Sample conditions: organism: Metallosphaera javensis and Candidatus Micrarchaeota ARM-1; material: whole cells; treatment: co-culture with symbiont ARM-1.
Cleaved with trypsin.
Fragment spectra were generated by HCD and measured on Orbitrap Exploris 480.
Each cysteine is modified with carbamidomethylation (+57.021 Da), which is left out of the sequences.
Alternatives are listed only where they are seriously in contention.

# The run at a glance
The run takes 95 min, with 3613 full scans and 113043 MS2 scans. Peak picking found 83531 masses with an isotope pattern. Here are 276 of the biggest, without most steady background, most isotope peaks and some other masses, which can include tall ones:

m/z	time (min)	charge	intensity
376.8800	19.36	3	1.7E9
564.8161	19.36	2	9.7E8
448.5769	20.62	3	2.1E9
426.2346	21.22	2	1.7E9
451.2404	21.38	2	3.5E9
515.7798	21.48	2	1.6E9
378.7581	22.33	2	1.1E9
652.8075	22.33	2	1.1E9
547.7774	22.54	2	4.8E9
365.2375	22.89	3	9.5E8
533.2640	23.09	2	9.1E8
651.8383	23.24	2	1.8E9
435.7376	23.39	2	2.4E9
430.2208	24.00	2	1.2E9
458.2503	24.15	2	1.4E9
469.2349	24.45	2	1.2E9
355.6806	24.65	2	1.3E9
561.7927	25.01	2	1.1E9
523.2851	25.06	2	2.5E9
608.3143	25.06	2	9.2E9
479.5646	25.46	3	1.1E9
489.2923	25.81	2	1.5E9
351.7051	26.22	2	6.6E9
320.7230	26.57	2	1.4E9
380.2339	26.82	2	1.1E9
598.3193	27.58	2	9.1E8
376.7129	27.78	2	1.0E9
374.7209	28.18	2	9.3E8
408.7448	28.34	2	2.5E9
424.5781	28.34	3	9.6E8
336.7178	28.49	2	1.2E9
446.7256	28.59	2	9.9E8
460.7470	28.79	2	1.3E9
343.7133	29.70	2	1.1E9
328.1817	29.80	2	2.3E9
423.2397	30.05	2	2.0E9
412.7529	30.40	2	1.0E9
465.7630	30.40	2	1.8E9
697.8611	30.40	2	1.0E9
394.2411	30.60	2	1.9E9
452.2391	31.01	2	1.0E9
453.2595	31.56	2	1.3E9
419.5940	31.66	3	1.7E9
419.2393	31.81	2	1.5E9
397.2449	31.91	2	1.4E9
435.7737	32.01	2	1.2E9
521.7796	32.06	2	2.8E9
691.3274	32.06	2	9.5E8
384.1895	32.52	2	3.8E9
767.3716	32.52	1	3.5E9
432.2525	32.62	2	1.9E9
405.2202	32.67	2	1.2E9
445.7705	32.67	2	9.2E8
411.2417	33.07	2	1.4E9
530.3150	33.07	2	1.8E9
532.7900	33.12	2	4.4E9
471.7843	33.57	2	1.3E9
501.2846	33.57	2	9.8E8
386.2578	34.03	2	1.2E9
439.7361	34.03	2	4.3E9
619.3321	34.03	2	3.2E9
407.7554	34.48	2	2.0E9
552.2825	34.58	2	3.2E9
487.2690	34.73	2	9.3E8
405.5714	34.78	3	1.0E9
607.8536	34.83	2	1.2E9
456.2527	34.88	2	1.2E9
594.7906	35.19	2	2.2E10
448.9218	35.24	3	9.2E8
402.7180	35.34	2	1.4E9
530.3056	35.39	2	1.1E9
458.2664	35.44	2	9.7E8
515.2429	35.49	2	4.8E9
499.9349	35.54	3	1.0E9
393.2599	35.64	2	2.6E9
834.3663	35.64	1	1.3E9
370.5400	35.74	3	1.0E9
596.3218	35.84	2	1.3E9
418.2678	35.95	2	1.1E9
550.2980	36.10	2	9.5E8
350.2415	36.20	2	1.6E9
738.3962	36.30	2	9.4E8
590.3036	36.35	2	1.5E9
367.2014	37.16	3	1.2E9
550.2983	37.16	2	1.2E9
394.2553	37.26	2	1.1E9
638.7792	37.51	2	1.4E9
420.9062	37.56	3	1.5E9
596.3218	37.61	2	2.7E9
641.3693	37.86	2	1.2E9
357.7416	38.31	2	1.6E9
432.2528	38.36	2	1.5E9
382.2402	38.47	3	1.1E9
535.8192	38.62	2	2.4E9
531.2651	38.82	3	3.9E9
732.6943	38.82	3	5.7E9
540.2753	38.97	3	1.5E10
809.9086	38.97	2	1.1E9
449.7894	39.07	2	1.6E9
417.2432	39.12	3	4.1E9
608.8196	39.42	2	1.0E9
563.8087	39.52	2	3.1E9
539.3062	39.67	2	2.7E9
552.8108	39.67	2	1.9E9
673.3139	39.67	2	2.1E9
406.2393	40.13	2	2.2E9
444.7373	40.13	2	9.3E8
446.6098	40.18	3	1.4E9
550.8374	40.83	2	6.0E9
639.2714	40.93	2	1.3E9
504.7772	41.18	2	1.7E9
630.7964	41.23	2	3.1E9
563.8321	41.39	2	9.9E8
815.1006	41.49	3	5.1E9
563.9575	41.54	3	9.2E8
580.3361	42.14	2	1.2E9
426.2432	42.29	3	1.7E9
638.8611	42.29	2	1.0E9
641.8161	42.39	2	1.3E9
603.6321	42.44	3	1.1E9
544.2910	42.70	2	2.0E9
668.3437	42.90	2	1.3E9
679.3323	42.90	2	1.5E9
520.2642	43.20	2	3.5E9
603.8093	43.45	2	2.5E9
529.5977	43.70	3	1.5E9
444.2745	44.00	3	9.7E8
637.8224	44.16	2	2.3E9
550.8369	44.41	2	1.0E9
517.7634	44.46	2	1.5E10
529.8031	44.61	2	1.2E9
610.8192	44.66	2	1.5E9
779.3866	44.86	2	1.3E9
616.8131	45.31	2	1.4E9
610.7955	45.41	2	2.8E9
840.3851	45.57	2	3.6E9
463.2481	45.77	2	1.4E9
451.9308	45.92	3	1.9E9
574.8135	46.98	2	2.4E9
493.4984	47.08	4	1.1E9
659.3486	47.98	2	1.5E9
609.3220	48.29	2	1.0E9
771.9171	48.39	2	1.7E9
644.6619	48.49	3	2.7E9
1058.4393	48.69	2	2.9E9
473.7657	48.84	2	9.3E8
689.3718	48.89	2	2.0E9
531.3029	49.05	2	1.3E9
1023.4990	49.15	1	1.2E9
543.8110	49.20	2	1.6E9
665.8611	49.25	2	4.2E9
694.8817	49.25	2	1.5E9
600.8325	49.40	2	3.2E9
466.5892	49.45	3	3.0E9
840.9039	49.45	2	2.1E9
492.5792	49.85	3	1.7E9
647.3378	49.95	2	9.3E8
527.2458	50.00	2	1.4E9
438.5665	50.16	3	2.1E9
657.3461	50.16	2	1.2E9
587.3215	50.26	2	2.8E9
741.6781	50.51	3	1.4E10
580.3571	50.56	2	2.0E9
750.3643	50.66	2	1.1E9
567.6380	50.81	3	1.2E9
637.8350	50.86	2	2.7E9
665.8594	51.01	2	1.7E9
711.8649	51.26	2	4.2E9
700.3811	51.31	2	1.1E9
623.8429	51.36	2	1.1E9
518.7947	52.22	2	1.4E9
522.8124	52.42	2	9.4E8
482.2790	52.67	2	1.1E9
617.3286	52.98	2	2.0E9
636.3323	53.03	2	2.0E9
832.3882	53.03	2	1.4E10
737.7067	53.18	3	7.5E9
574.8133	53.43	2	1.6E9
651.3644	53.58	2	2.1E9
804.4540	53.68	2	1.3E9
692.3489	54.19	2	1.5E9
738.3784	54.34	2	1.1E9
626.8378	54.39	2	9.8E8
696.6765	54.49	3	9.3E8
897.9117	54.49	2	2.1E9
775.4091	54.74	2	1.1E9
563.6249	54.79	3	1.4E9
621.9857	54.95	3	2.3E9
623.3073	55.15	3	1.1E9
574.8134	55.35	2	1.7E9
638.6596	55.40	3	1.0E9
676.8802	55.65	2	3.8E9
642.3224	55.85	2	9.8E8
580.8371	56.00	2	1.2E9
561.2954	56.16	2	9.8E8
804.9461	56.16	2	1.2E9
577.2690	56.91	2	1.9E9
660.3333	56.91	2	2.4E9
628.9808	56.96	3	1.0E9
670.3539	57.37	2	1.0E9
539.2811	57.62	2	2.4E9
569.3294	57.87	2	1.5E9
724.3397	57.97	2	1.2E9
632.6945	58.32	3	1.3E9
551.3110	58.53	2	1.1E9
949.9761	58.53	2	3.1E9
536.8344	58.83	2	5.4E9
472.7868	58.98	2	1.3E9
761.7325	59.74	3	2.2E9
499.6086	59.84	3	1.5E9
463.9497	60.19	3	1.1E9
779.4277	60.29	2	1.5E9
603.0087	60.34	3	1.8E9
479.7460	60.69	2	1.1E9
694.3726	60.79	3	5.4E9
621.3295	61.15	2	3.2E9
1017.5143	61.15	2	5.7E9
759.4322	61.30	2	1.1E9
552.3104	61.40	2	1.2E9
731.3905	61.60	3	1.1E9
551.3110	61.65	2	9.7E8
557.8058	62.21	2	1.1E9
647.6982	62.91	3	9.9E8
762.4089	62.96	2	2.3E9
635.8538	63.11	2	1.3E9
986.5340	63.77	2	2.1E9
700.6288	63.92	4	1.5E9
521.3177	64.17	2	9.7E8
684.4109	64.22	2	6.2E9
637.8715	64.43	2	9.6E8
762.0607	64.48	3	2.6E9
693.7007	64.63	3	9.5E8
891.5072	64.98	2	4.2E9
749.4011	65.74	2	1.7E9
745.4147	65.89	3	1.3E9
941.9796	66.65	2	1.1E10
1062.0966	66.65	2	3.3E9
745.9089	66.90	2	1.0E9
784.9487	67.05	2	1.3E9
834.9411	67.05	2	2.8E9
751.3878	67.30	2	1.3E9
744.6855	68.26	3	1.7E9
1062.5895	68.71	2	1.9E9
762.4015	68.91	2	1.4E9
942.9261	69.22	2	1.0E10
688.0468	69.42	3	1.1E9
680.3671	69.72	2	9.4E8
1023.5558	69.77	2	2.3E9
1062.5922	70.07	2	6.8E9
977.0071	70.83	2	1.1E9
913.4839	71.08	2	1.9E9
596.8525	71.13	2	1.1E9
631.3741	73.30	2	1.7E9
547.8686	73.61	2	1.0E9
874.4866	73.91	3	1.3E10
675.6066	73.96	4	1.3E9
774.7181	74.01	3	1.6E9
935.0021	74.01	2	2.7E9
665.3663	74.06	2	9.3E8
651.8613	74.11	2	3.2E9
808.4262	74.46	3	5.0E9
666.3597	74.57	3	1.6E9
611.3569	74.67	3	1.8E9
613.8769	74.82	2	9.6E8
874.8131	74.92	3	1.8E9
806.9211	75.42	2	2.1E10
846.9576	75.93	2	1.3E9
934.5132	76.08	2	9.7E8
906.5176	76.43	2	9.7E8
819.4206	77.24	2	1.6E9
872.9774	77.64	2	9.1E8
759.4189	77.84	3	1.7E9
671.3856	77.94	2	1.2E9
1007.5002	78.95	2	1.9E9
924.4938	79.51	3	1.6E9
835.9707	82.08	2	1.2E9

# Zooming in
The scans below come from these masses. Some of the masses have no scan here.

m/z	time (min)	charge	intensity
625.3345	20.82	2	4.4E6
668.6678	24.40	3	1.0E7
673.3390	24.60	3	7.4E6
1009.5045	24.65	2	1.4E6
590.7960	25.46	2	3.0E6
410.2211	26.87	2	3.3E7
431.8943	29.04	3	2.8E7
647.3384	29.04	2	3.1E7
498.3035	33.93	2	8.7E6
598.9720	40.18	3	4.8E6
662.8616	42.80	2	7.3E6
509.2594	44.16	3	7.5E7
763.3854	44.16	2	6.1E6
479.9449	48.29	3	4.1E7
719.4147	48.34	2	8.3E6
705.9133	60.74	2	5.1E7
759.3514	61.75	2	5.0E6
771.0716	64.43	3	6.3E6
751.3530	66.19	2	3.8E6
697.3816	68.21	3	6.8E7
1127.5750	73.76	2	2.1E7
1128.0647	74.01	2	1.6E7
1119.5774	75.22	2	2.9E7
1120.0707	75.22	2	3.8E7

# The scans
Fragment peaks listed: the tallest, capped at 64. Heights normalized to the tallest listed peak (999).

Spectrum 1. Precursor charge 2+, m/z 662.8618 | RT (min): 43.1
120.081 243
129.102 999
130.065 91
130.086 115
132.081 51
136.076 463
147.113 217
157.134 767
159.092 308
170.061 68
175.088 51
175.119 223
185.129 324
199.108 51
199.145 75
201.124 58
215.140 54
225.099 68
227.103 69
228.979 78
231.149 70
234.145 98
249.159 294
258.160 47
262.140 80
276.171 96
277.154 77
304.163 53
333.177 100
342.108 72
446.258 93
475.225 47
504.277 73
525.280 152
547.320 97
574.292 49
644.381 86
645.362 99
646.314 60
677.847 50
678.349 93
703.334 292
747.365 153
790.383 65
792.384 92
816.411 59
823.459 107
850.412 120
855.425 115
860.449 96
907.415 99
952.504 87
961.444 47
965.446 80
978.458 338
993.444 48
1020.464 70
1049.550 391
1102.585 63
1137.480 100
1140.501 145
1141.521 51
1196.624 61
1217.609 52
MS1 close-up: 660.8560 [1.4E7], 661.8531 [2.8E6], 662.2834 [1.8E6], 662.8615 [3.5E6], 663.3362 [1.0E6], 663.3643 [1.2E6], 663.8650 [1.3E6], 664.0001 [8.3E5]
Putative peptide: KFPETFVEISK (very high)
Peak annotations: 129.102 = y1-H2O, 1049.550 = y9, 120.081 = immonium F, 147.113 = y1, 525.280 = y9++, 130.086 = y1-NH3, 823.459 = y7, 234.145 = y2, 276.171 = b2, 952.504 = y8, 1196.624 = y10, 258.160 = b2-H2O

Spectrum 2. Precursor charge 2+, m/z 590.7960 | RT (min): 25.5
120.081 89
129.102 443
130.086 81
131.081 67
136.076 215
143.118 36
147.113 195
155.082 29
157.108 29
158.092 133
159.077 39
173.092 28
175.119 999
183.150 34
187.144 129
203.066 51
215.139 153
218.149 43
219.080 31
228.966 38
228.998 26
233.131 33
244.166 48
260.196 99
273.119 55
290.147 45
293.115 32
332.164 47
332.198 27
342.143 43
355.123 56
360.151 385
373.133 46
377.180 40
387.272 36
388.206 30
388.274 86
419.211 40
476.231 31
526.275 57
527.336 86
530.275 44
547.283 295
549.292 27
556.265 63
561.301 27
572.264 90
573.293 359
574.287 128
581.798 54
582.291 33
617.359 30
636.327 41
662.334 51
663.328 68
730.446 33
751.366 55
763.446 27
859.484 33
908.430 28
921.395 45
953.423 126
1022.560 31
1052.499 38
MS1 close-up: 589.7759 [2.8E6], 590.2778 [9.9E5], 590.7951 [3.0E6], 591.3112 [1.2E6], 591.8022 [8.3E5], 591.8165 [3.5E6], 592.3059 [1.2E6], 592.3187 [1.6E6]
Putative peptide: unidentified

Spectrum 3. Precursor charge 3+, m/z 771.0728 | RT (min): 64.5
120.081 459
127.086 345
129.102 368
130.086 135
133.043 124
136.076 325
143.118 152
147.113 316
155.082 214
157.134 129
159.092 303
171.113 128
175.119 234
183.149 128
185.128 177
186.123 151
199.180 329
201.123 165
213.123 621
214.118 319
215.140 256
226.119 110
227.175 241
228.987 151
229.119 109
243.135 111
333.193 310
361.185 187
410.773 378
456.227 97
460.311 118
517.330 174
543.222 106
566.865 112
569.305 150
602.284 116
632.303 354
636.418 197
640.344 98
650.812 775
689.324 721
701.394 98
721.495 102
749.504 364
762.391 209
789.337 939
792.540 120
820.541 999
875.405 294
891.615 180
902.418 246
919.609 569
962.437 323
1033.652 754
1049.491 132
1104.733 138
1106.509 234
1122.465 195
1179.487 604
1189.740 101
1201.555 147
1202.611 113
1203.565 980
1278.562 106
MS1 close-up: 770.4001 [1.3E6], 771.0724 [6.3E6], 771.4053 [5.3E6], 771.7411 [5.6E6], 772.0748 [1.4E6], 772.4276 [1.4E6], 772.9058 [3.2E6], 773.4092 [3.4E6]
Putative peptide: VGIRPIIAVNVGCSWGPSDWK (very high)
Peak annotations: 820.541 = b8, 1033.652 = b10, 689.324 = y6, 1179.487 = y10, 919.609 = b9, 410.773 = b8++, 129.102 = a2, 749.504 = b7, 632.303 = y5, 127.086 = internal GP-CO, 199.180 = internal II-CO, 962.437 = y8, 214.118 = internal VN, 147.113 = y1, 333.193 = y2, 159.092 = immonium W, 875.405 = y7, 227.175 = internal II, 155.082 = internal GP, 636.418 = b6, 1122.465 = y9, 891.615 = a9, 185.128 = internal IA, 517.330 = b10++, 143.118 = internal GI-CO, 186.123 = internal VN-CO, 130.086 = y1-NH3, 157.134 = internal IA-CO, 171.113 = internal GI, 133.043 = immonium C(cam), 460.311 = b9++, 566.865 = b11++, 1278.562 = y11, 1189.740 = b12

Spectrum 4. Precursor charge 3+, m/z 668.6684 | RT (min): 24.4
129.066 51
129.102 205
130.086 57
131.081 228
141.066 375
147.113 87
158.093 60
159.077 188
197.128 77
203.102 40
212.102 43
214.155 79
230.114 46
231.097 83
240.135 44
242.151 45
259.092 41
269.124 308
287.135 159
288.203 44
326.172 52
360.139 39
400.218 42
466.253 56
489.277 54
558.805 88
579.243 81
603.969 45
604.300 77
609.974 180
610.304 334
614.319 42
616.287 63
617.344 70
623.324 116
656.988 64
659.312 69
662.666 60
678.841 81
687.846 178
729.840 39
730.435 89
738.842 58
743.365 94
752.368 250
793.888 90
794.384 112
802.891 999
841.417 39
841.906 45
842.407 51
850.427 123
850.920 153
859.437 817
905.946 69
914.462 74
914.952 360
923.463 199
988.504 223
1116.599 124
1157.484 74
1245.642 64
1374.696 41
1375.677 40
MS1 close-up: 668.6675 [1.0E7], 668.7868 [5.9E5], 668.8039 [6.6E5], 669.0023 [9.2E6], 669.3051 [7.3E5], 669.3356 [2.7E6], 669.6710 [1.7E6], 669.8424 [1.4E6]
Putative peptide: GTQLTEEEKEELQRGEK (very high)
Peak annotations: 802.891 = y13++, 859.437 = y14++, 141.066 = b2-H2O, 914.952 = y15-NH3++, 269.124 = b3-H2O, 752.368 = y12++, 131.081 = a2, 988.504 = y8, 129.102 = y1-H2O, 923.463 = y15++, 159.077 = b2, 687.846 = y11++, 287.135 = b3, 850.920 = y14-NH3++, 1116.599 = y9, 850.427 = y14-H2O++, 623.324 = y10++, 794.384 = y13-NH3++, 743.365 = y12-H2O++, 793.888 = y13-H2O++, 558.805 = y9++, 147.113 = y1, 231.097 = internal TE, 678.841 = y11-H2O++, 214.155 = internal QL-CO, 914.462 = y15-H2O++, 1245.642 = y10, 662.666 = precursor-H2O+++, 130.086 = y1-NH3, 489.277 = y4, 230.114 = internal TQ, 242.151 = internal QL, 212.102 = internal TQ-H2O, 400.218 = b4, 614.319 = y10-H2O++, 1374.696 = y11, 259.092 = internal EE, 203.102 = internal TE-CO, 360.139 = internal TEE

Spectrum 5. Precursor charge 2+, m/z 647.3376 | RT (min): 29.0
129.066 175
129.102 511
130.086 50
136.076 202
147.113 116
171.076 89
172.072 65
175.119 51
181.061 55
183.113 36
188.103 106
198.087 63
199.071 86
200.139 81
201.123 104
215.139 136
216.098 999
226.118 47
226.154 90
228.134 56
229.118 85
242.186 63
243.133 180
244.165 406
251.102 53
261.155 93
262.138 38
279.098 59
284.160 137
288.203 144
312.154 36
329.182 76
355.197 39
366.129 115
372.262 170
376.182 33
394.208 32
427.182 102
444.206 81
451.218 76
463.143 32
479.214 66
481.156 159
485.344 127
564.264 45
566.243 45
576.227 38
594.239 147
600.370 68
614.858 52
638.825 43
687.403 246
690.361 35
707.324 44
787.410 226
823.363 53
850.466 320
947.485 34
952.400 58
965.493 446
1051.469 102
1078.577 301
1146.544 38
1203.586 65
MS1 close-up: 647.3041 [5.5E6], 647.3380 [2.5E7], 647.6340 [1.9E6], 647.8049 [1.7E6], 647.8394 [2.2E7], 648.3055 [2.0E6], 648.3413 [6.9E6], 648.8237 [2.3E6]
Putative peptide: TNLDYSDIKPK (very high)
Peak annotations: 216.098 = b2, 129.102 = y1-H2O, 965.493 = y8, 244.165 = y2, 850.466 = y7, 1078.577 = y9, 687.403 = y6, 136.076 = immonium Y, 372.262 = y3, 481.156 = internal DYSD, 485.344 = y4, 147.113 = y1, 366.129 = internal DYS, 188.103 = a2, 201.123 = internal LD-CO, 427.182 = b4-NH3, 226.154 = y2-H2O, 199.071 = b2-NH3, 229.118 = internal LD, 200.139 = internal NL-CO, 444.206 = b4, 329.182 = b3, 600.370 = y5, 479.214 = internal LDYS, 242.186 = internal IK, 198.087 = b2-H2O, 279.098 = internal DY, 228.134 = internal NL, 251.102 = internal YS, 130.086 = y1-NH3, 638.825 = precursor-NH3++, 312.154 = b3-NH3, 947.485 = y8-H2O

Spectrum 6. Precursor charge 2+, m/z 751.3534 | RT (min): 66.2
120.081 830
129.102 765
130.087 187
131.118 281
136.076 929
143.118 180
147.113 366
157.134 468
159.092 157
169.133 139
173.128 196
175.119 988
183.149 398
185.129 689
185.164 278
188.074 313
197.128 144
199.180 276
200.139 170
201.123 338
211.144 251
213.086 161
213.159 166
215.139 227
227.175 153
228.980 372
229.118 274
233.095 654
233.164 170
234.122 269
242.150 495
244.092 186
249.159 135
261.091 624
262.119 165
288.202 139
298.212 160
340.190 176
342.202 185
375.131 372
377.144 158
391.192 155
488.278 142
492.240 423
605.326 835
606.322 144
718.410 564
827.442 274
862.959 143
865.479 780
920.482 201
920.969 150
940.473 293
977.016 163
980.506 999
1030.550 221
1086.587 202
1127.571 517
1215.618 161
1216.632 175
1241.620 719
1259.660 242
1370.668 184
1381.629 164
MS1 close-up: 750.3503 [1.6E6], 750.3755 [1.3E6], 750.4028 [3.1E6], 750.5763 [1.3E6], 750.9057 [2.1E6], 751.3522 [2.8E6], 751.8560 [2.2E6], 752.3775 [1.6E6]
Putative peptide: MENFDFILTTDR (very high)
Peak annotations: 980.506 = y8, 175.119 = y1, 605.326 = y5, 120.081 = immonium F, 865.479 = y7, 1241.620 = y10, 233.095 = a2, 261.091 = b2, 718.410 = y6, 1127.571 = y9, 492.240 = y4, 375.131 = b3, 199.180 = internal IL-CO, 234.122 = internal NF-CO, 215.139 = internal LT, 244.092 = internal EN, 1370.668 = y11, 262.119 = internal NF, 377.144 = internal NFD, 391.192 = y3, 227.175 = internal IL, 197.128 = internal LT-H2O

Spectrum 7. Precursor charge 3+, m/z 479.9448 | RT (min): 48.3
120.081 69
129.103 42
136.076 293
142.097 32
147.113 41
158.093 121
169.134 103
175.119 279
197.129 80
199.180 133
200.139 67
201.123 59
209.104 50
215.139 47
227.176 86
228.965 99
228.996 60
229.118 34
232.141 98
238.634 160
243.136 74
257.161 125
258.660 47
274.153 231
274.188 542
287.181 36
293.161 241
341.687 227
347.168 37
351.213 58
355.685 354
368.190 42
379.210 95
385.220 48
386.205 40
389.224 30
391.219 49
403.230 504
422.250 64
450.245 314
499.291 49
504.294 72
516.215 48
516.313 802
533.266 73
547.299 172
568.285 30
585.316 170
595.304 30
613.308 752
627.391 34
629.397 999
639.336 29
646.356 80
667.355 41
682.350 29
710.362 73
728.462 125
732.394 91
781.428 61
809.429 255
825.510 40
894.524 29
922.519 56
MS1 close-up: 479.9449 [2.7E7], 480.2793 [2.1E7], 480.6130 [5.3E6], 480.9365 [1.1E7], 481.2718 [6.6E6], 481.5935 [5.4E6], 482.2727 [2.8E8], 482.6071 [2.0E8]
Putative peptide: GALHAYPVLLEVR (very high)
Peak annotations: 629.397 = y5, 516.313 = y4, 613.308 = b6, 274.188 = y2, 403.230 = y3, 355.685 = b7++, 450.245 = b5, 136.076 = immonium Y, 175.119 = y1, 809.429 = b8, 585.316 = a6, 199.180 = internal LL-CO, 257.161 = y2-NH3, 728.462 = y6, 158.093 = y1-NH3, 169.134 = internal PV-CO, 379.210 = b4, 227.176 = internal LL, 197.129 = internal PV, 710.362 = b7, 422.250 = a5, 201.123 = internal EV-CO, 351.213 = a4, 922.519 = b9, 209.104 = internal HA, 499.291 = y4-NH3, 385.220 = y3-H2O, 258.660 = y4++, 386.205 = y3-NH3, 825.510 = y7, 229.118 = internal EV, 595.304 = b6-H2O, 894.524 = a9

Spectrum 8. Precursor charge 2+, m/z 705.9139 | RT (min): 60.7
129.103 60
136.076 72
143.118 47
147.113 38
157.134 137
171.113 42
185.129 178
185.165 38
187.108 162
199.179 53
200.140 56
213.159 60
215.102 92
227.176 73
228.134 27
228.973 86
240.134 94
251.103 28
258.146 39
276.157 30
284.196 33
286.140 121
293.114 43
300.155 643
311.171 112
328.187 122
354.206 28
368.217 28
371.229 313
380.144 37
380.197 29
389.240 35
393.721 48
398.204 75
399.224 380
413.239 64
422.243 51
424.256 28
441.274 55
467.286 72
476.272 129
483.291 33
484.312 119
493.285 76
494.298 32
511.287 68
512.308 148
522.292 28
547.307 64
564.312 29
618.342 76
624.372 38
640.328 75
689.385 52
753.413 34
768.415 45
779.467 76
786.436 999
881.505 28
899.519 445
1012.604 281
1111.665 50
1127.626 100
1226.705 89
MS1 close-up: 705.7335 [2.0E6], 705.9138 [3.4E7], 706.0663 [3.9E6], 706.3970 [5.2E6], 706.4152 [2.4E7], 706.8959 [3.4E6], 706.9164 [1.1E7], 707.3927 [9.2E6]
Putative peptide: LADVILPAAASLEK (very high)
Peak annotations: 786.436 = y8, 300.155 = b3, 899.519 = y9, 399.224 = b4, 371.229 = y3-H2O, 1012.604 = y10, 185.129 = b2, 187.108 = internal DV-CO, 512.308 = b5, 157.134 = a2, 476.272 = y4, 328.187 = internal DVI, 286.140 = internal ADV, 484.312 = a5, 311.171 = internal PAAA, 240.134 = internal PAA, 215.102 = internal DV, 1226.705 = y12, 618.342 = y6, 398.204 = internal PAAAS, 227.176 = internal IL, 511.287 = internal PAAASL, 547.307 = y5, 213.159 = internal VI, 129.103 = y1-H2O, 441.274 = internal DVIL, 199.179 = internal IL-CO, 689.385 = y7, 1111.665 = y11, 393.721 = y8++, 768.415 = y8-H2O, 258.146 = y2-H2O, 185.165 = internal VI-CO, 147.113 = y1, 389.240 = y3, 494.298 = b5-H2O, 276.157 = y2, 881.505 = y9-H2O

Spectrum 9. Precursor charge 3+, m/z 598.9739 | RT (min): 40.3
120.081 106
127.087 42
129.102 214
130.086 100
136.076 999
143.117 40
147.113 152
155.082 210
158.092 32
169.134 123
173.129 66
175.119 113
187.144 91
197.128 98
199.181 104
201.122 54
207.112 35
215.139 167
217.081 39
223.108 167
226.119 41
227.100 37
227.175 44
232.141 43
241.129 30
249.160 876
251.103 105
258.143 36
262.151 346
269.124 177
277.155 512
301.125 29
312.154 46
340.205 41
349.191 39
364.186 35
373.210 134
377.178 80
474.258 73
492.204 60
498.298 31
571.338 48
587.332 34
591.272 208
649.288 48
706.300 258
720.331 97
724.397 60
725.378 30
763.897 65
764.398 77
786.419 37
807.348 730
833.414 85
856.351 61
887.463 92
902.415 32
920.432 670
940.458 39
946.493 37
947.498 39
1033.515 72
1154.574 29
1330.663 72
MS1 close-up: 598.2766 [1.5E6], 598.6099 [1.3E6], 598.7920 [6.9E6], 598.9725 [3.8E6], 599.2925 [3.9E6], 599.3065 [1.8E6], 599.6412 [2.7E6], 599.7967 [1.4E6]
Putative peptide: PGNPVDTNIYHLTPEK (very high)
Peak annotations: 136.076 = immonium Y, 129.102 = y1-H2O, 155.082 = b2, 269.124 = b3, 147.113 = y1, 373.210 = y3, 130.086 = y1-NH3, 887.463 = y7, 764.398 = y13++ M+1, 474.258 = y4, 1330.663 = y11, 763.897 = y13++, 724.397 = y6, 312.154 = internal PVD, 127.087 = a2, 258.143 = y2-H2O, 241.129 = a3

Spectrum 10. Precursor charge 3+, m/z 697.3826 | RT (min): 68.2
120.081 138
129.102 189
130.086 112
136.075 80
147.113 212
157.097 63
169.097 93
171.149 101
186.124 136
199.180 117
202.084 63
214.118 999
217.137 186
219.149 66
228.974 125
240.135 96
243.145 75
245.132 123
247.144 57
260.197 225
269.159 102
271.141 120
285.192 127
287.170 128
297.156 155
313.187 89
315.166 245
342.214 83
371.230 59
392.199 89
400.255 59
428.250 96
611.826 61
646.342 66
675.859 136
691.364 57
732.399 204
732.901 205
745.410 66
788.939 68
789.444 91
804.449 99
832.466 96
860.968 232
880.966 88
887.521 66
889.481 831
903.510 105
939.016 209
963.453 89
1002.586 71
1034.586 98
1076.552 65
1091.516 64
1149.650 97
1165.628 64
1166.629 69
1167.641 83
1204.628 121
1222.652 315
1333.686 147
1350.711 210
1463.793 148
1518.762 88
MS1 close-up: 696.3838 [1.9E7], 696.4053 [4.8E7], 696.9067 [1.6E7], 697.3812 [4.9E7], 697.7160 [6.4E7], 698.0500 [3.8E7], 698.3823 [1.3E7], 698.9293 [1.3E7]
Putative peptide: none found

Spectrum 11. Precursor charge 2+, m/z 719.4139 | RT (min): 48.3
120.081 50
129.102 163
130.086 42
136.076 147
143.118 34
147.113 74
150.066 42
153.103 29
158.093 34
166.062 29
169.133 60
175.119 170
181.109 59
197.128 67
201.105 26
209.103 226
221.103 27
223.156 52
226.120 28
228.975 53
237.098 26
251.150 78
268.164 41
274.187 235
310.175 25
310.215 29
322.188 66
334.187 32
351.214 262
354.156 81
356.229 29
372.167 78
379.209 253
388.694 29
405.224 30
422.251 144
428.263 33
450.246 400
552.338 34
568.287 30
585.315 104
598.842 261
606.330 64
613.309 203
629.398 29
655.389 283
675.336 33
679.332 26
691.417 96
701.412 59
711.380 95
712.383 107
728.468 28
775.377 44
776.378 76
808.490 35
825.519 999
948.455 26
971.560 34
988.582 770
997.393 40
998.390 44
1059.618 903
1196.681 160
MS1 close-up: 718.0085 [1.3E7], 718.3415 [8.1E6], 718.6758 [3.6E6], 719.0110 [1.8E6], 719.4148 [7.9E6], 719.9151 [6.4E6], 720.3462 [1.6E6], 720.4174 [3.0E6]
The same neutral mass as scan 7, in a different charge state and at about the same time. Shared peaks include scan 7's b4, b5, b6, y1, y2, y5, y6 and y7.
Putative peptide: GALHAYPVLLEVR (very high)
Peak annotations: 825.519 = y7, 1059.618 = y9, 988.582 = y8, 450.246 = b5, 655.389 = y11++, 351.214 = a4, 598.842 = y10++, 379.209 = b4, 274.187 = y2, 209.103 = internal HA, 613.309 = b6, 175.119 = y1, 1196.681 = y10, 136.076 = immonium Y, 422.251 = a5, 585.315 = a6, 372.167 = internal HAY, 251.150 = internal LH, 197.128 = internal PV, 322.188 = internal ALH, 169.133 = internal PV-CO, 181.109 = internal HA-CO, 223.156 = internal LH-CO, 808.490 = y7-NH3, 158.093 = y1-NH3, 971.560 = y8-NH3, 552.338 = internal PVLLE, 310.215 = internal PVL, 629.398 = y5, 728.468 = y6

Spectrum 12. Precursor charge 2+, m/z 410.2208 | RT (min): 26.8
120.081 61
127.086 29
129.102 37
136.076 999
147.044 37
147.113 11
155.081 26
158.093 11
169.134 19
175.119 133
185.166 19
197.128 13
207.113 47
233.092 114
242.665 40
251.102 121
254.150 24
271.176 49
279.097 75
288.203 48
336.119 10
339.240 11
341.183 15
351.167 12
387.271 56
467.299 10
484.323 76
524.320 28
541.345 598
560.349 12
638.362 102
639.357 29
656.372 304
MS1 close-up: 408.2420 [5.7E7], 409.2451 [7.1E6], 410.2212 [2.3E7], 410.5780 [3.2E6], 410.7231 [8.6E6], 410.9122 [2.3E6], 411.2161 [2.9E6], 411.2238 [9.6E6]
Putative peptide: YDGPVIR (very high)
Peak annotations: 136.076 = immonium Y, 541.345 = y5, 656.372 = y6, 175.119 = y1, 251.102 = a2, 638.362 = y6-H2O, 484.323 = y4, 279.097 = b2, 387.271 = y3, 271.176 = y5++, 288.203 = y2, 242.665 = y4++, 127.086 = internal GP-CO, 524.320 = y5-NH3, 155.081 = internal GP, 254.150 = internal GPV, 169.134 = internal PV-CO, 197.128 = internal PV, 158.093 = y1-NH3, 336.119 = b3, 467.299 = y4-NH3

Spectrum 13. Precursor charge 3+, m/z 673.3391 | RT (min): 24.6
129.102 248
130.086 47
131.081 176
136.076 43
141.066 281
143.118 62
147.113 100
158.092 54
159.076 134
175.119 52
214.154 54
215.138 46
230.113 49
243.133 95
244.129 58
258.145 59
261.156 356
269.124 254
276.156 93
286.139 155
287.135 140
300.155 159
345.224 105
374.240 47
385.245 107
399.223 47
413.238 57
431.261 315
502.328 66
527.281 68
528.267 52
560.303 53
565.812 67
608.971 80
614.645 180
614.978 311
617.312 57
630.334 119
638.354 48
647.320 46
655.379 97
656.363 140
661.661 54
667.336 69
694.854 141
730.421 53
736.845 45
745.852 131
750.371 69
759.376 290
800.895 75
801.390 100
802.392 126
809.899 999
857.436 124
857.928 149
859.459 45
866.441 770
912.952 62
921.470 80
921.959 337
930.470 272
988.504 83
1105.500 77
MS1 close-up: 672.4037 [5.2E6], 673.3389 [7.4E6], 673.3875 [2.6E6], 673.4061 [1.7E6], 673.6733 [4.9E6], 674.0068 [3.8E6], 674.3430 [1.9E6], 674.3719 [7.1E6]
Against scan 4, the neutral mass is about 14.01 Da heavier. Recurring here: that scan's b2, b3, y1 and y8. Moved by the same mass, divided by the ion's charge: scan 4's y9++ to 565.812, y10++ to 630.334, y11++ to 694.854, y12++ to 759.376, y13++ to 809.899.
Putative peptide: GTQLTEEEK[+14.0157]EELQRGEK (high)
Peak annotations: 809.899 = y13++, 866.441 = y14++, 921.959 = y15-NH3++, 759.376 = y12++, 141.066 = b2-H2O, 930.470 = y15++, 269.124 = b3-H2O, 129.102 = y1-H2O, 131.081 = a2, 857.928 = y14-NH3++, 694.854 = y11++, 287.135 = b3, 159.076 = b2, 857.436 = y14-H2O++, 630.334 = y10++, 801.390 = y13-NH3++, 147.113 = y1, 243.133 = internal EL, 276.156 = y2, 988.504 = y8, 921.470 = y15-H2O++, 800.895 = y13-H2O++, 750.371 = y12-H2O++, 667.336 = precursor-H2O+++, 565.812 = y9++, 258.145 = y2-H2O, 730.421 = y6, 230.113 = internal TQ, 130.086 = y1-NH3, 215.138 = internal LT, 859.459 = y7

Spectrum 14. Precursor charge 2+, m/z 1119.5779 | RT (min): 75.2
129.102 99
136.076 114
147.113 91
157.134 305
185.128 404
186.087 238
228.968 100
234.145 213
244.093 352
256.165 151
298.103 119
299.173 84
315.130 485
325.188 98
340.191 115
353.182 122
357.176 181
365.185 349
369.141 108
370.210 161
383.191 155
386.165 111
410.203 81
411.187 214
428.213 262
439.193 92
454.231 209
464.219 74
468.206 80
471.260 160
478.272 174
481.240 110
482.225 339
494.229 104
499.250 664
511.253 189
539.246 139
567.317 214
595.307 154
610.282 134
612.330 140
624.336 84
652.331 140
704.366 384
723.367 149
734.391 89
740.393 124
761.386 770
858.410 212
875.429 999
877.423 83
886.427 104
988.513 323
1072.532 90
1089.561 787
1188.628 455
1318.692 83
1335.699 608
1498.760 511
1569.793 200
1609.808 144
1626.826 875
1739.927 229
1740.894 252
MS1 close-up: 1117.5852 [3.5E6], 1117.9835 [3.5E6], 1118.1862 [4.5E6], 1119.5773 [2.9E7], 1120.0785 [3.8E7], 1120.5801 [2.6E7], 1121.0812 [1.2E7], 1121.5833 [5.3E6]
Putative peptide: ALANEIGAYFVTINGPEIMSK (very high)
Peak annotations: 875.429 = y8, 1626.826 = y15, 1089.561 = y10, 761.386 = y7, 499.250 = b5, 1335.699 = y12, 1498.760 = y13, 315.130 = internal ANE, 1188.628 = y11, 185.128 = b2, 704.366 = y6, 244.093 = internal NE, 365.185 = y3, 482.225 = b5-NH3, 988.513 = y9, 157.134 = a2, 428.213 = internal LANE, 186.087 = internal AN, 234.145 = y2, 858.410 = y8-NH3, 1569.793 = y14, 511.253 = internal YFVT, 357.176 = internal NEI, 478.272 = y4, 370.210 = b4, 471.260 = a5, 595.307 = b6-NH3, 256.165 = b3, 723.367 = b8-NH3, 612.330 = b6, 652.331 = b7-NH3, 740.393 = b8, 353.182 = b4-NH3, 136.076 = immonium Y, 481.240 = b5-H2O, 886.427 = b9-NH3, 129.102 = y1-H2O, 147.113 = y1, 1072.532 = y10-NH3, 299.173 = internal LAN

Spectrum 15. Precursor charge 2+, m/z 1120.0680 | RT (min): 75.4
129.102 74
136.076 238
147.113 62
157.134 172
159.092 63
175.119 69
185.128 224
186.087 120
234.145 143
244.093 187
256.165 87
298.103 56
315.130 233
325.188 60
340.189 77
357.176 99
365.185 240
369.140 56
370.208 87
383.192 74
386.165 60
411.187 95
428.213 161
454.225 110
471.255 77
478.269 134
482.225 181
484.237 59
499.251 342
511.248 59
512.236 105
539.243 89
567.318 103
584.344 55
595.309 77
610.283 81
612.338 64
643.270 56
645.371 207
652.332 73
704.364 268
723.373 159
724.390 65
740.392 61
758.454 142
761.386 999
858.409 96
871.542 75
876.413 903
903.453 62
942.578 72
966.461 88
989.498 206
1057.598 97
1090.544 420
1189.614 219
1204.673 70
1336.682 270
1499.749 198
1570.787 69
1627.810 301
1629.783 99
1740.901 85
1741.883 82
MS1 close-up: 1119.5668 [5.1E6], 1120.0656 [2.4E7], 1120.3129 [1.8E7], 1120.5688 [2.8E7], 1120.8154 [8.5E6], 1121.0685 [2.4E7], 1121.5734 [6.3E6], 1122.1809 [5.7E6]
Compared with scan 14, this peptide measures about 0.98 Da heavier. Shared peaks include scan 14's b6, b8, y1, y2, y3, y4, y6 and y7. Shifted by that mass: that scan's y8 to 876.413, y9 to 989.498, y10 to 1090.544, y11 to 1189.614, y12 to 1336.682.
Putative peptide: ALANEIGAYFVTIN[+0.9840]GPEIMSK (very high)
Peak annotations: 761.386 = y7, 876.413 = y8, 1090.544 = y10, 499.251 = b5, 1627.810 = y15, 1336.682 = y12, 704.364 = y6, 365.185 = y3, 136.076 = immonium Y, 315.130 = internal ANE, 185.128 = b2, 1189.614 = y11, 989.498 = y9, 1499.749 = y13, 244.093 = internal NE, 482.225 = b5-NH3, 157.134 = a2, 428.213 = internal LANE, 723.373 = b8-NH3, 234.145 = y2, 478.269 = y4, 186.087 = internal AN, 357.176 = internal NEI, 858.409 = y8-H2O, 370.208 = b4, 256.165 = b3, 1740.901 = y16, 340.189 = internal PEI, 595.309 = y11++, 471.255 = a5, 383.192 = internal IN[+0.9840]GP, 129.102 = y1-H2O, 652.332 = b7-NH3, 1570.787 = y14, 612.338 = b6, 147.113 = y1, 903.453 = b9, 740.392 = b8, 584.344 = a6

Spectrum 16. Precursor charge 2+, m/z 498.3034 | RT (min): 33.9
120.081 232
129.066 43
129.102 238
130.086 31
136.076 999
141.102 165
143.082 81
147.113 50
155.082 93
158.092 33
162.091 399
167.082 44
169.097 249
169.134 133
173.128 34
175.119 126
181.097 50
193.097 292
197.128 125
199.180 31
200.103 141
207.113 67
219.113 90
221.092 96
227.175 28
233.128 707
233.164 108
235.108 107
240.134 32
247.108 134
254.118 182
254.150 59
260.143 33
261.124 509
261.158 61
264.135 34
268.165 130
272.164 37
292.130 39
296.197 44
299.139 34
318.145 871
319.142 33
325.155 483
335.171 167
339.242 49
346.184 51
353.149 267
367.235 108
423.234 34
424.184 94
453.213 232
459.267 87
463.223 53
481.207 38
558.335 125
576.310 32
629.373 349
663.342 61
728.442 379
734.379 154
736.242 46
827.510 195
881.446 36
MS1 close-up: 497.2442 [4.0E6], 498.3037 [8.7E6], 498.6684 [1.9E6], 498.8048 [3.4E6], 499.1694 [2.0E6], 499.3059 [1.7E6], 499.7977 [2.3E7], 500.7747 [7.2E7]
Putative peptide: APVVAVIGNR (very high)
Peak annotations: 728.442 = y7, 629.373 = y6, 169.097 = b2, 827.510 = y8, 141.102 = a2, 268.165 = b3, 175.119 = y1, 558.335 = y5, 367.235 = b4, 459.267 = y4, 346.184 = y3, 339.242 = a4, 158.092 = y1-NH3

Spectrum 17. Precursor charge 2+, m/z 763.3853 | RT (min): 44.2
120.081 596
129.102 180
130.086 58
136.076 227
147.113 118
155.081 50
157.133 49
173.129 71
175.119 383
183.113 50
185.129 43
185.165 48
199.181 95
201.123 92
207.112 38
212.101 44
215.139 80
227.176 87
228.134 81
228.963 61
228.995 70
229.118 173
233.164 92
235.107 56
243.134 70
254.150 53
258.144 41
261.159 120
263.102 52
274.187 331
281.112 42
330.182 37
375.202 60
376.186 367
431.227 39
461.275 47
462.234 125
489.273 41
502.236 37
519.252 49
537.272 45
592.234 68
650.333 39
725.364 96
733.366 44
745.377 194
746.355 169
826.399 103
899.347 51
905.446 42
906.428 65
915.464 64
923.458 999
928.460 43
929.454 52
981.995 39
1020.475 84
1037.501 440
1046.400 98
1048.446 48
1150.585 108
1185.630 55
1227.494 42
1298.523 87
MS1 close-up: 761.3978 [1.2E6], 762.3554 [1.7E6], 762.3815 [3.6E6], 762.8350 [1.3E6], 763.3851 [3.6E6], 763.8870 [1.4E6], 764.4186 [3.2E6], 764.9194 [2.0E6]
Putative peptide: LDFLNPTGSYKDR (very high)
Peak annotations: 923.458 = y8, 120.081 = immonium F, 1037.501 = y9, 175.119 = y1, 376.186 = b3, 136.076 = immonium Y, 229.118 = b2, 462.234 = y8++, 261.159 = internal FL, 1150.585 = y10, 826.399 = y7, 725.364 = y6, 201.123 = a2, 233.164 = internal FL-CO, 1020.475 = y9-NH3, 228.134 = internal LN, 906.428 = y8-NH3, 375.202 = internal FLN, 235.107 = internal DF-CO, 263.102 = internal DF, 519.252 = y9++, 461.275 = a4, 212.101 = internal NP, 905.446 = y8-H2O, 489.273 = b4, 650.333 = y5-H2O

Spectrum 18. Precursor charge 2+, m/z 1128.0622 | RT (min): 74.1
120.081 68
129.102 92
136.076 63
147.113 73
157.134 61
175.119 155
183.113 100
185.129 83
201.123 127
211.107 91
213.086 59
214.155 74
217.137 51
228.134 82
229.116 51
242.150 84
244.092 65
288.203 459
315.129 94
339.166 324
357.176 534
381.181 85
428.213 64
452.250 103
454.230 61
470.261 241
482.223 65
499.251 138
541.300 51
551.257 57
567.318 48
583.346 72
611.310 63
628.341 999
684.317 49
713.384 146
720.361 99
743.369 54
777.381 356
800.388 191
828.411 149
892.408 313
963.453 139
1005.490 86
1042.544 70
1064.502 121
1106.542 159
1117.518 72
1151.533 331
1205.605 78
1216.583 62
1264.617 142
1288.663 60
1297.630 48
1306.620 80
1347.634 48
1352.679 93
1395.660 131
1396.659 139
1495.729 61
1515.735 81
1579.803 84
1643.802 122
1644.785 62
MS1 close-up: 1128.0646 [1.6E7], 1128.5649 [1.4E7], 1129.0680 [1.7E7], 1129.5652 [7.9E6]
Against scan 15, this peptide measures about 15.99 Da heavier. Shared peaks include that scan's b2, b5 and y1. Moved by the same mass: scan 15's y3 to 381.181, y6 to 720.361, y7 to 777.381, y8 to 892.408, y9 to 1005.490.
Putative peptide: ALANEIGAYFVTIN[+0.9840]GPEIM[+15.9949]SK (very high)
Peak annotations: 357.176 = internal NEI, 777.381 = y7, 339.166 = internal NEI-H2O, 892.408 = y8, 1106.542 = y10, 828.411 = y8-CH4SO, 713.384 = y7-CH4SO, 499.251 = b5, 1643.802 = y15, 720.361 = y6, 315.129 = internal ANE, 1352.679 = y12, 129.102 = y1-H2O, 1005.490 = y9, 381.181 = y3, 1579.803 = y15-CH4SO, 242.150 = internal IGA, 185.129 = b2, 1515.735 = y13, 1205.605 = y11, 147.113 = y1, 1042.544 = y10-CH4SO, 120.081 = immonium F, 482.223 = b5-NH3, 428.213 = internal LANE, 136.076 = immonium Y, 157.134 = a2

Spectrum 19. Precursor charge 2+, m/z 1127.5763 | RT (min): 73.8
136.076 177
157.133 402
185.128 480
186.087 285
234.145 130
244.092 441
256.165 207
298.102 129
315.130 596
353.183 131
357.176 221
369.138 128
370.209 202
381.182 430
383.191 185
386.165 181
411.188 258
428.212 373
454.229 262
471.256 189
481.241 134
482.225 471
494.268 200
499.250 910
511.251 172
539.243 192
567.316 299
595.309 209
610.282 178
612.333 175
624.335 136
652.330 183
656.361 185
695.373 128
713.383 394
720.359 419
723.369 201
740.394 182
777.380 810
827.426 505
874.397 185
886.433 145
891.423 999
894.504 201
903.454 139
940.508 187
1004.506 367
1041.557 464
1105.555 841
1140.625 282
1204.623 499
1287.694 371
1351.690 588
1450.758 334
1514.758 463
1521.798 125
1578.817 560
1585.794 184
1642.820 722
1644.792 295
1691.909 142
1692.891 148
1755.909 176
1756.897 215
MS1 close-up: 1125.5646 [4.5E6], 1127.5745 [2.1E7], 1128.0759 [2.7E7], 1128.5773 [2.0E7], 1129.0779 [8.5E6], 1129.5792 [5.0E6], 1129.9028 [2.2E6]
Against scan 18, the neutral mass is about 0.97 Da lighter. Shared peaks include that scan's b2, b5, y3, y6 and y7. Shifted by that mass: scan 18's y8 to 891.423, y9 to 1004.506, y10 to 1105.555, y11 to 1204.623, y12 to 1351.690.
Putative peptide: ALANEIGAYFVTINGPEIM[+15.9949]SK (very high)
Peak annotations: 891.423 = y8, 499.250 = b5, 1105.555 = y10, 777.380 = y7, 1642.820 = y15, 315.130 = internal ANE, 1351.690 = y12, 1578.817 = y15-CH4SO, 827.426 = y8-CH4SO, 1204.623 = y11, 185.128 = b2, 482.225 = b5-NH3, 1041.557 = y10-CH4SO, 1514.758 = y13, 244.092 = internal NE, 381.182 = y3, 720.359 = y6, 157.133 = a2, 713.383 = y7-CH4SO, 428.212 = internal LANE, 1287.694 = y12-CH4SO, 1004.506 = y9, 1450.758 = y13-CH4SO, 186.087 = internal AN, 1140.625 = y11-CH4SO, 357.176 = internal NEI, 595.309 = b6-NH3, 256.165 = b3, 370.209 = b4, 723.369 = b8-NH3, 494.268 = y4, 471.256 = a5, 940.508 = y9-CH4SO, 874.397 = y8-NH3, 656.361 = y6-CH4SO, 1585.794 = y14, 652.330 = b7-NH3, 740.394 = b8, 136.076 = immonium Y, 1755.909 = y16, 612.333 = b6, 511.251 = internal YFVT, 886.433 = b9-NH3, 1691.909 = y16-CH4SO, 903.454 = b9, 481.241 = b5-H2O, 353.183 = b4-NH3, 234.145 = y2, 1521.798 = y14-CH4SO

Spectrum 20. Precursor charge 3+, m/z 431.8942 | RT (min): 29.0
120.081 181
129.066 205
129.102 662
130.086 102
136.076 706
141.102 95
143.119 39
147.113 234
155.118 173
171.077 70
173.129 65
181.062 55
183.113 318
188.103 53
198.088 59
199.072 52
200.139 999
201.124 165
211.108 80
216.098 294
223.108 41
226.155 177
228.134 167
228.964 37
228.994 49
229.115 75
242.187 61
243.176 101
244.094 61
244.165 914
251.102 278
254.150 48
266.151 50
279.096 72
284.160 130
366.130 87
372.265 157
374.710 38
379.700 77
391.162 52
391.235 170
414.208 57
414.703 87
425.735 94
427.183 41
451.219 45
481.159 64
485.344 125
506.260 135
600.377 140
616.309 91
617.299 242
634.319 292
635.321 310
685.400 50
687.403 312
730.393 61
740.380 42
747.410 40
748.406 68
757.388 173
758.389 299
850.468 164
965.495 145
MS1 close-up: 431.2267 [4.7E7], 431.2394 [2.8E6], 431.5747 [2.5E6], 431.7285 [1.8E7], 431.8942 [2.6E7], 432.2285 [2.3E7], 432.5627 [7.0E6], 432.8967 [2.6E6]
The same neutral mass as scan 5, at another charge and at about the same time. Shared peaks include scan 5's y1, y2, y3, y4, y5, y6, y7 and y8.
Putative peptide: TNLDYSDIKPK (very high)
Peak annotations: 244.165 = y2, 136.076 = immonium Y, 129.102 = y1-H2O, 687.403 = y6, 216.098 = b2, 147.113 = y1, 226.155 = y2-H2O, 850.468 = y7, 372.265 = y3, 965.495 = y8, 600.377 = y5, 485.344 = y4, 130.086 = y1-NH3, 243.176 = y4++, 425.735 = y7++, 366.130 = internal DYS, 481.159 = internal DYSD, 198.088 = b2-H2O, 188.103 = a2, 199.072 = b2-NH3, 427.183 = b4-NH3

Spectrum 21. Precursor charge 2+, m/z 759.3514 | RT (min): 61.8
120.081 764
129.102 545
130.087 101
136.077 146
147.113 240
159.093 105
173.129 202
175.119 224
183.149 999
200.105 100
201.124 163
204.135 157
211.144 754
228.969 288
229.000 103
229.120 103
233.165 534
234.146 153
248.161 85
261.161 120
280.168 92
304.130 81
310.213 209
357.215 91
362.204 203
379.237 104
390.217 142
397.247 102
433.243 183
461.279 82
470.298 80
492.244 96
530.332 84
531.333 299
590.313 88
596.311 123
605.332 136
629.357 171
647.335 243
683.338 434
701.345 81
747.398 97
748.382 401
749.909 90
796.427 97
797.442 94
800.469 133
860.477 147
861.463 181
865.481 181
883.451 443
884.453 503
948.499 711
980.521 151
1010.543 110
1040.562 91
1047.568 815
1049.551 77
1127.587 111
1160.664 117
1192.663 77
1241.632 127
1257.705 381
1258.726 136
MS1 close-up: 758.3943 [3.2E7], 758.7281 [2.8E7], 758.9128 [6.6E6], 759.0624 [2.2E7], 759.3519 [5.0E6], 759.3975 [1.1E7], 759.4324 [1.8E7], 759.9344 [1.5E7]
Relative to scan 6, the neutral mass is about 16.00 Da heavier. Shared peaks include that scan's y1, y4, y5, y7, y8, y9 and y10.
Putative peptide: M[+15.9949]ENFDFILTTDR (high)
Peak annotations: 120.081 = immonium F, 175.119 = y1, 433.243 = y7++, 865.481 = y7, 980.521 = y8, 605.332 = y5, 1241.632 = y10, 1127.587 = y9, 492.244 = y4

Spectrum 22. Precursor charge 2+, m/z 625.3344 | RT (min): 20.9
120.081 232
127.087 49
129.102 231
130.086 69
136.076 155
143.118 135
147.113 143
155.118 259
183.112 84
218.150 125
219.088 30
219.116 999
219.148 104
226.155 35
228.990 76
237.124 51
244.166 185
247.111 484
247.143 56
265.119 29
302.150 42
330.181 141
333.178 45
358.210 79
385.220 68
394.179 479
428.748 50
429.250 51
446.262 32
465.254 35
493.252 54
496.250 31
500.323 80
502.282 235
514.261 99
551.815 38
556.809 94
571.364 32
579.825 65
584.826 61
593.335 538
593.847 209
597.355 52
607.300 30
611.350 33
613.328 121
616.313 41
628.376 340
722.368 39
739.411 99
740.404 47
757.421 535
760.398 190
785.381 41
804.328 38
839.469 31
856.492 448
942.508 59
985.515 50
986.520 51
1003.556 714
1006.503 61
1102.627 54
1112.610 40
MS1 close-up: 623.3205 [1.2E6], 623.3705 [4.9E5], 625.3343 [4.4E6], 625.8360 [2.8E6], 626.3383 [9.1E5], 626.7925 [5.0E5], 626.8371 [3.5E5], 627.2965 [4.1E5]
Putative peptide: M[+15.9949]VFVEGAK[+14.0157]NPK (high)
Peak annotations: 219.116 = a2, 1003.556 = y9, 593.335 = precursor-CH4SO++, 757.421 = y7, 247.111 = b2, 394.179 = b3, 856.492 = y8, 628.376 = y6, 502.282 = y9++, 120.081 = immonium F, 129.102 = y1-H2O, 244.166 = y2, 147.113 = y1, 330.181 = b3-CH4SO, 219.148 = internal VF-CO, 739.411 = y7-H2O, 183.112 = b2-CH4SO, 500.323 = y4, 358.210 = y3, 130.086 = y1-NH3, 385.220 = internal GAK[+14.0157]N, 1006.503 = b9, 942.508 = b9-CH4SO, 247.143 = internal VF, 493.252 = b4, 1102.627 = y10, 986.520 = y9-NH3, 429.250 = b4-CH4SO, 428.748 = y8++, 740.404 = y7-NH3, 551.815 = y10++, 226.155 = y2-H2O, 465.254 = a4, 611.350 = y6-NH3, 571.364 = y5, 839.469 = y8-NH3

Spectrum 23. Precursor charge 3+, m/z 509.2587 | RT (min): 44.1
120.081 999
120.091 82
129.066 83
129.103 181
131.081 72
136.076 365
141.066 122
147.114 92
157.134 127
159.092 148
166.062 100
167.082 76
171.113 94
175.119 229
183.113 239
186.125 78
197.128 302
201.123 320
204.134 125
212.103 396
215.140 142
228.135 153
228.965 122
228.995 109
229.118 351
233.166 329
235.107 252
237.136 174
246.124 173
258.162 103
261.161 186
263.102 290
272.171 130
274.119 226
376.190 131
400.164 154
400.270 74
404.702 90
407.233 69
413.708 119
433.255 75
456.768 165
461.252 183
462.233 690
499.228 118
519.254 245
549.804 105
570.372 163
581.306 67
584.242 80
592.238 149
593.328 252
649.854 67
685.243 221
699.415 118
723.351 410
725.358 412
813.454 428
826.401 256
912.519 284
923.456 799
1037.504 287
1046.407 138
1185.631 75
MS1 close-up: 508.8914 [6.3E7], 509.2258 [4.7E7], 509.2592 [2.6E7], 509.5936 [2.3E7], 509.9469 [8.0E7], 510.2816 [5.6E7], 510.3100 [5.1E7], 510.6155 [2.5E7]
Same neutral mass as scan 17, at another charge and at about the same time. The peaks in common include that scan's b3, y1, y6, y7, y8, y8++, y9 and y9++.
Putative peptide: LDFLNPTGSYKDR (very high)
Peak annotations: 120.081 = immonium F, 923.456 = y8, 462.233 = y8++, 725.358 = y6, 212.103 = internal NP, 136.076 = immonium Y, 229.118 = b2, 233.166 = internal FL-CO, 201.123 = a2, 263.102 = internal DF, 1037.504 = y9, 826.401 = y7, 235.107 = internal DF-CO, 519.254 = y9++, 175.119 = y1, 261.161 = internal FL, 228.135 = internal LN, 376.190 = b3, 413.708 = y7++, 404.702 = y7-H2O++, 581.306 = y4
Apparently also in the isolation window: GTALSWVNEGLKPR, 3+, precursor 509.95. Ions: 272.171 = y2, 400.270 = y3, 570.372 = y5, 699.415 = y6, 813.454 = y7, 1185.631 = y10

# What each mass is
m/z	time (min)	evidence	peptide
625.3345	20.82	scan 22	M[+15.9949]VFVEGAK[+14.0157]NPK
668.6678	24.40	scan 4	GTQLTEEEKEELQRGEK
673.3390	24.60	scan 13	GTQLTEEEK[+14.0157]EELQRGEK
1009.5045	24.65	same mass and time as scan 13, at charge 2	GTQLTEEEK[+14.0157]EELQRGEK
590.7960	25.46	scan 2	unlabelled
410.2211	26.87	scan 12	YDGPVIR
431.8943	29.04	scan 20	TNLDYSDIKPK
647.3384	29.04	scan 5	TNLDYSDIKPK
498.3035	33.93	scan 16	APVVAVIGNR
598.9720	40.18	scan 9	PGNPVDTNIYHLTPEK
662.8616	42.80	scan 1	KFPETFVEISK
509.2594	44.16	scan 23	LDFLNPTGSYKDR
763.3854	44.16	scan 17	LDFLNPTGSYKDR
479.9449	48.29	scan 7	GALHAYPVLLEVR
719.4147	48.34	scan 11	GALHAYPVLLEVR
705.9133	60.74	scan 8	LADVILPAAASLEK
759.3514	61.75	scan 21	M[+15.9949]ENFDFILTTDR
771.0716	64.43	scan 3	VGIRPIIAVNVGCSWGPSDWK
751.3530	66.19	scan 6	MENFDFILTTDR
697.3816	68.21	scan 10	unlabelled
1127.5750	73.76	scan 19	ALANEIGAYFVTINGPEIM[+15.9949]SK
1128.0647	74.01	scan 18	ALANEIGAYFVTIN[+0.9840]GPEIM[+15.9949]SK
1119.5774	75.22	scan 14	ALANEIGAYFVTINGPEIMSK
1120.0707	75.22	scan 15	ALANEIGAYFVTIN[+0.9840]GPEIMSK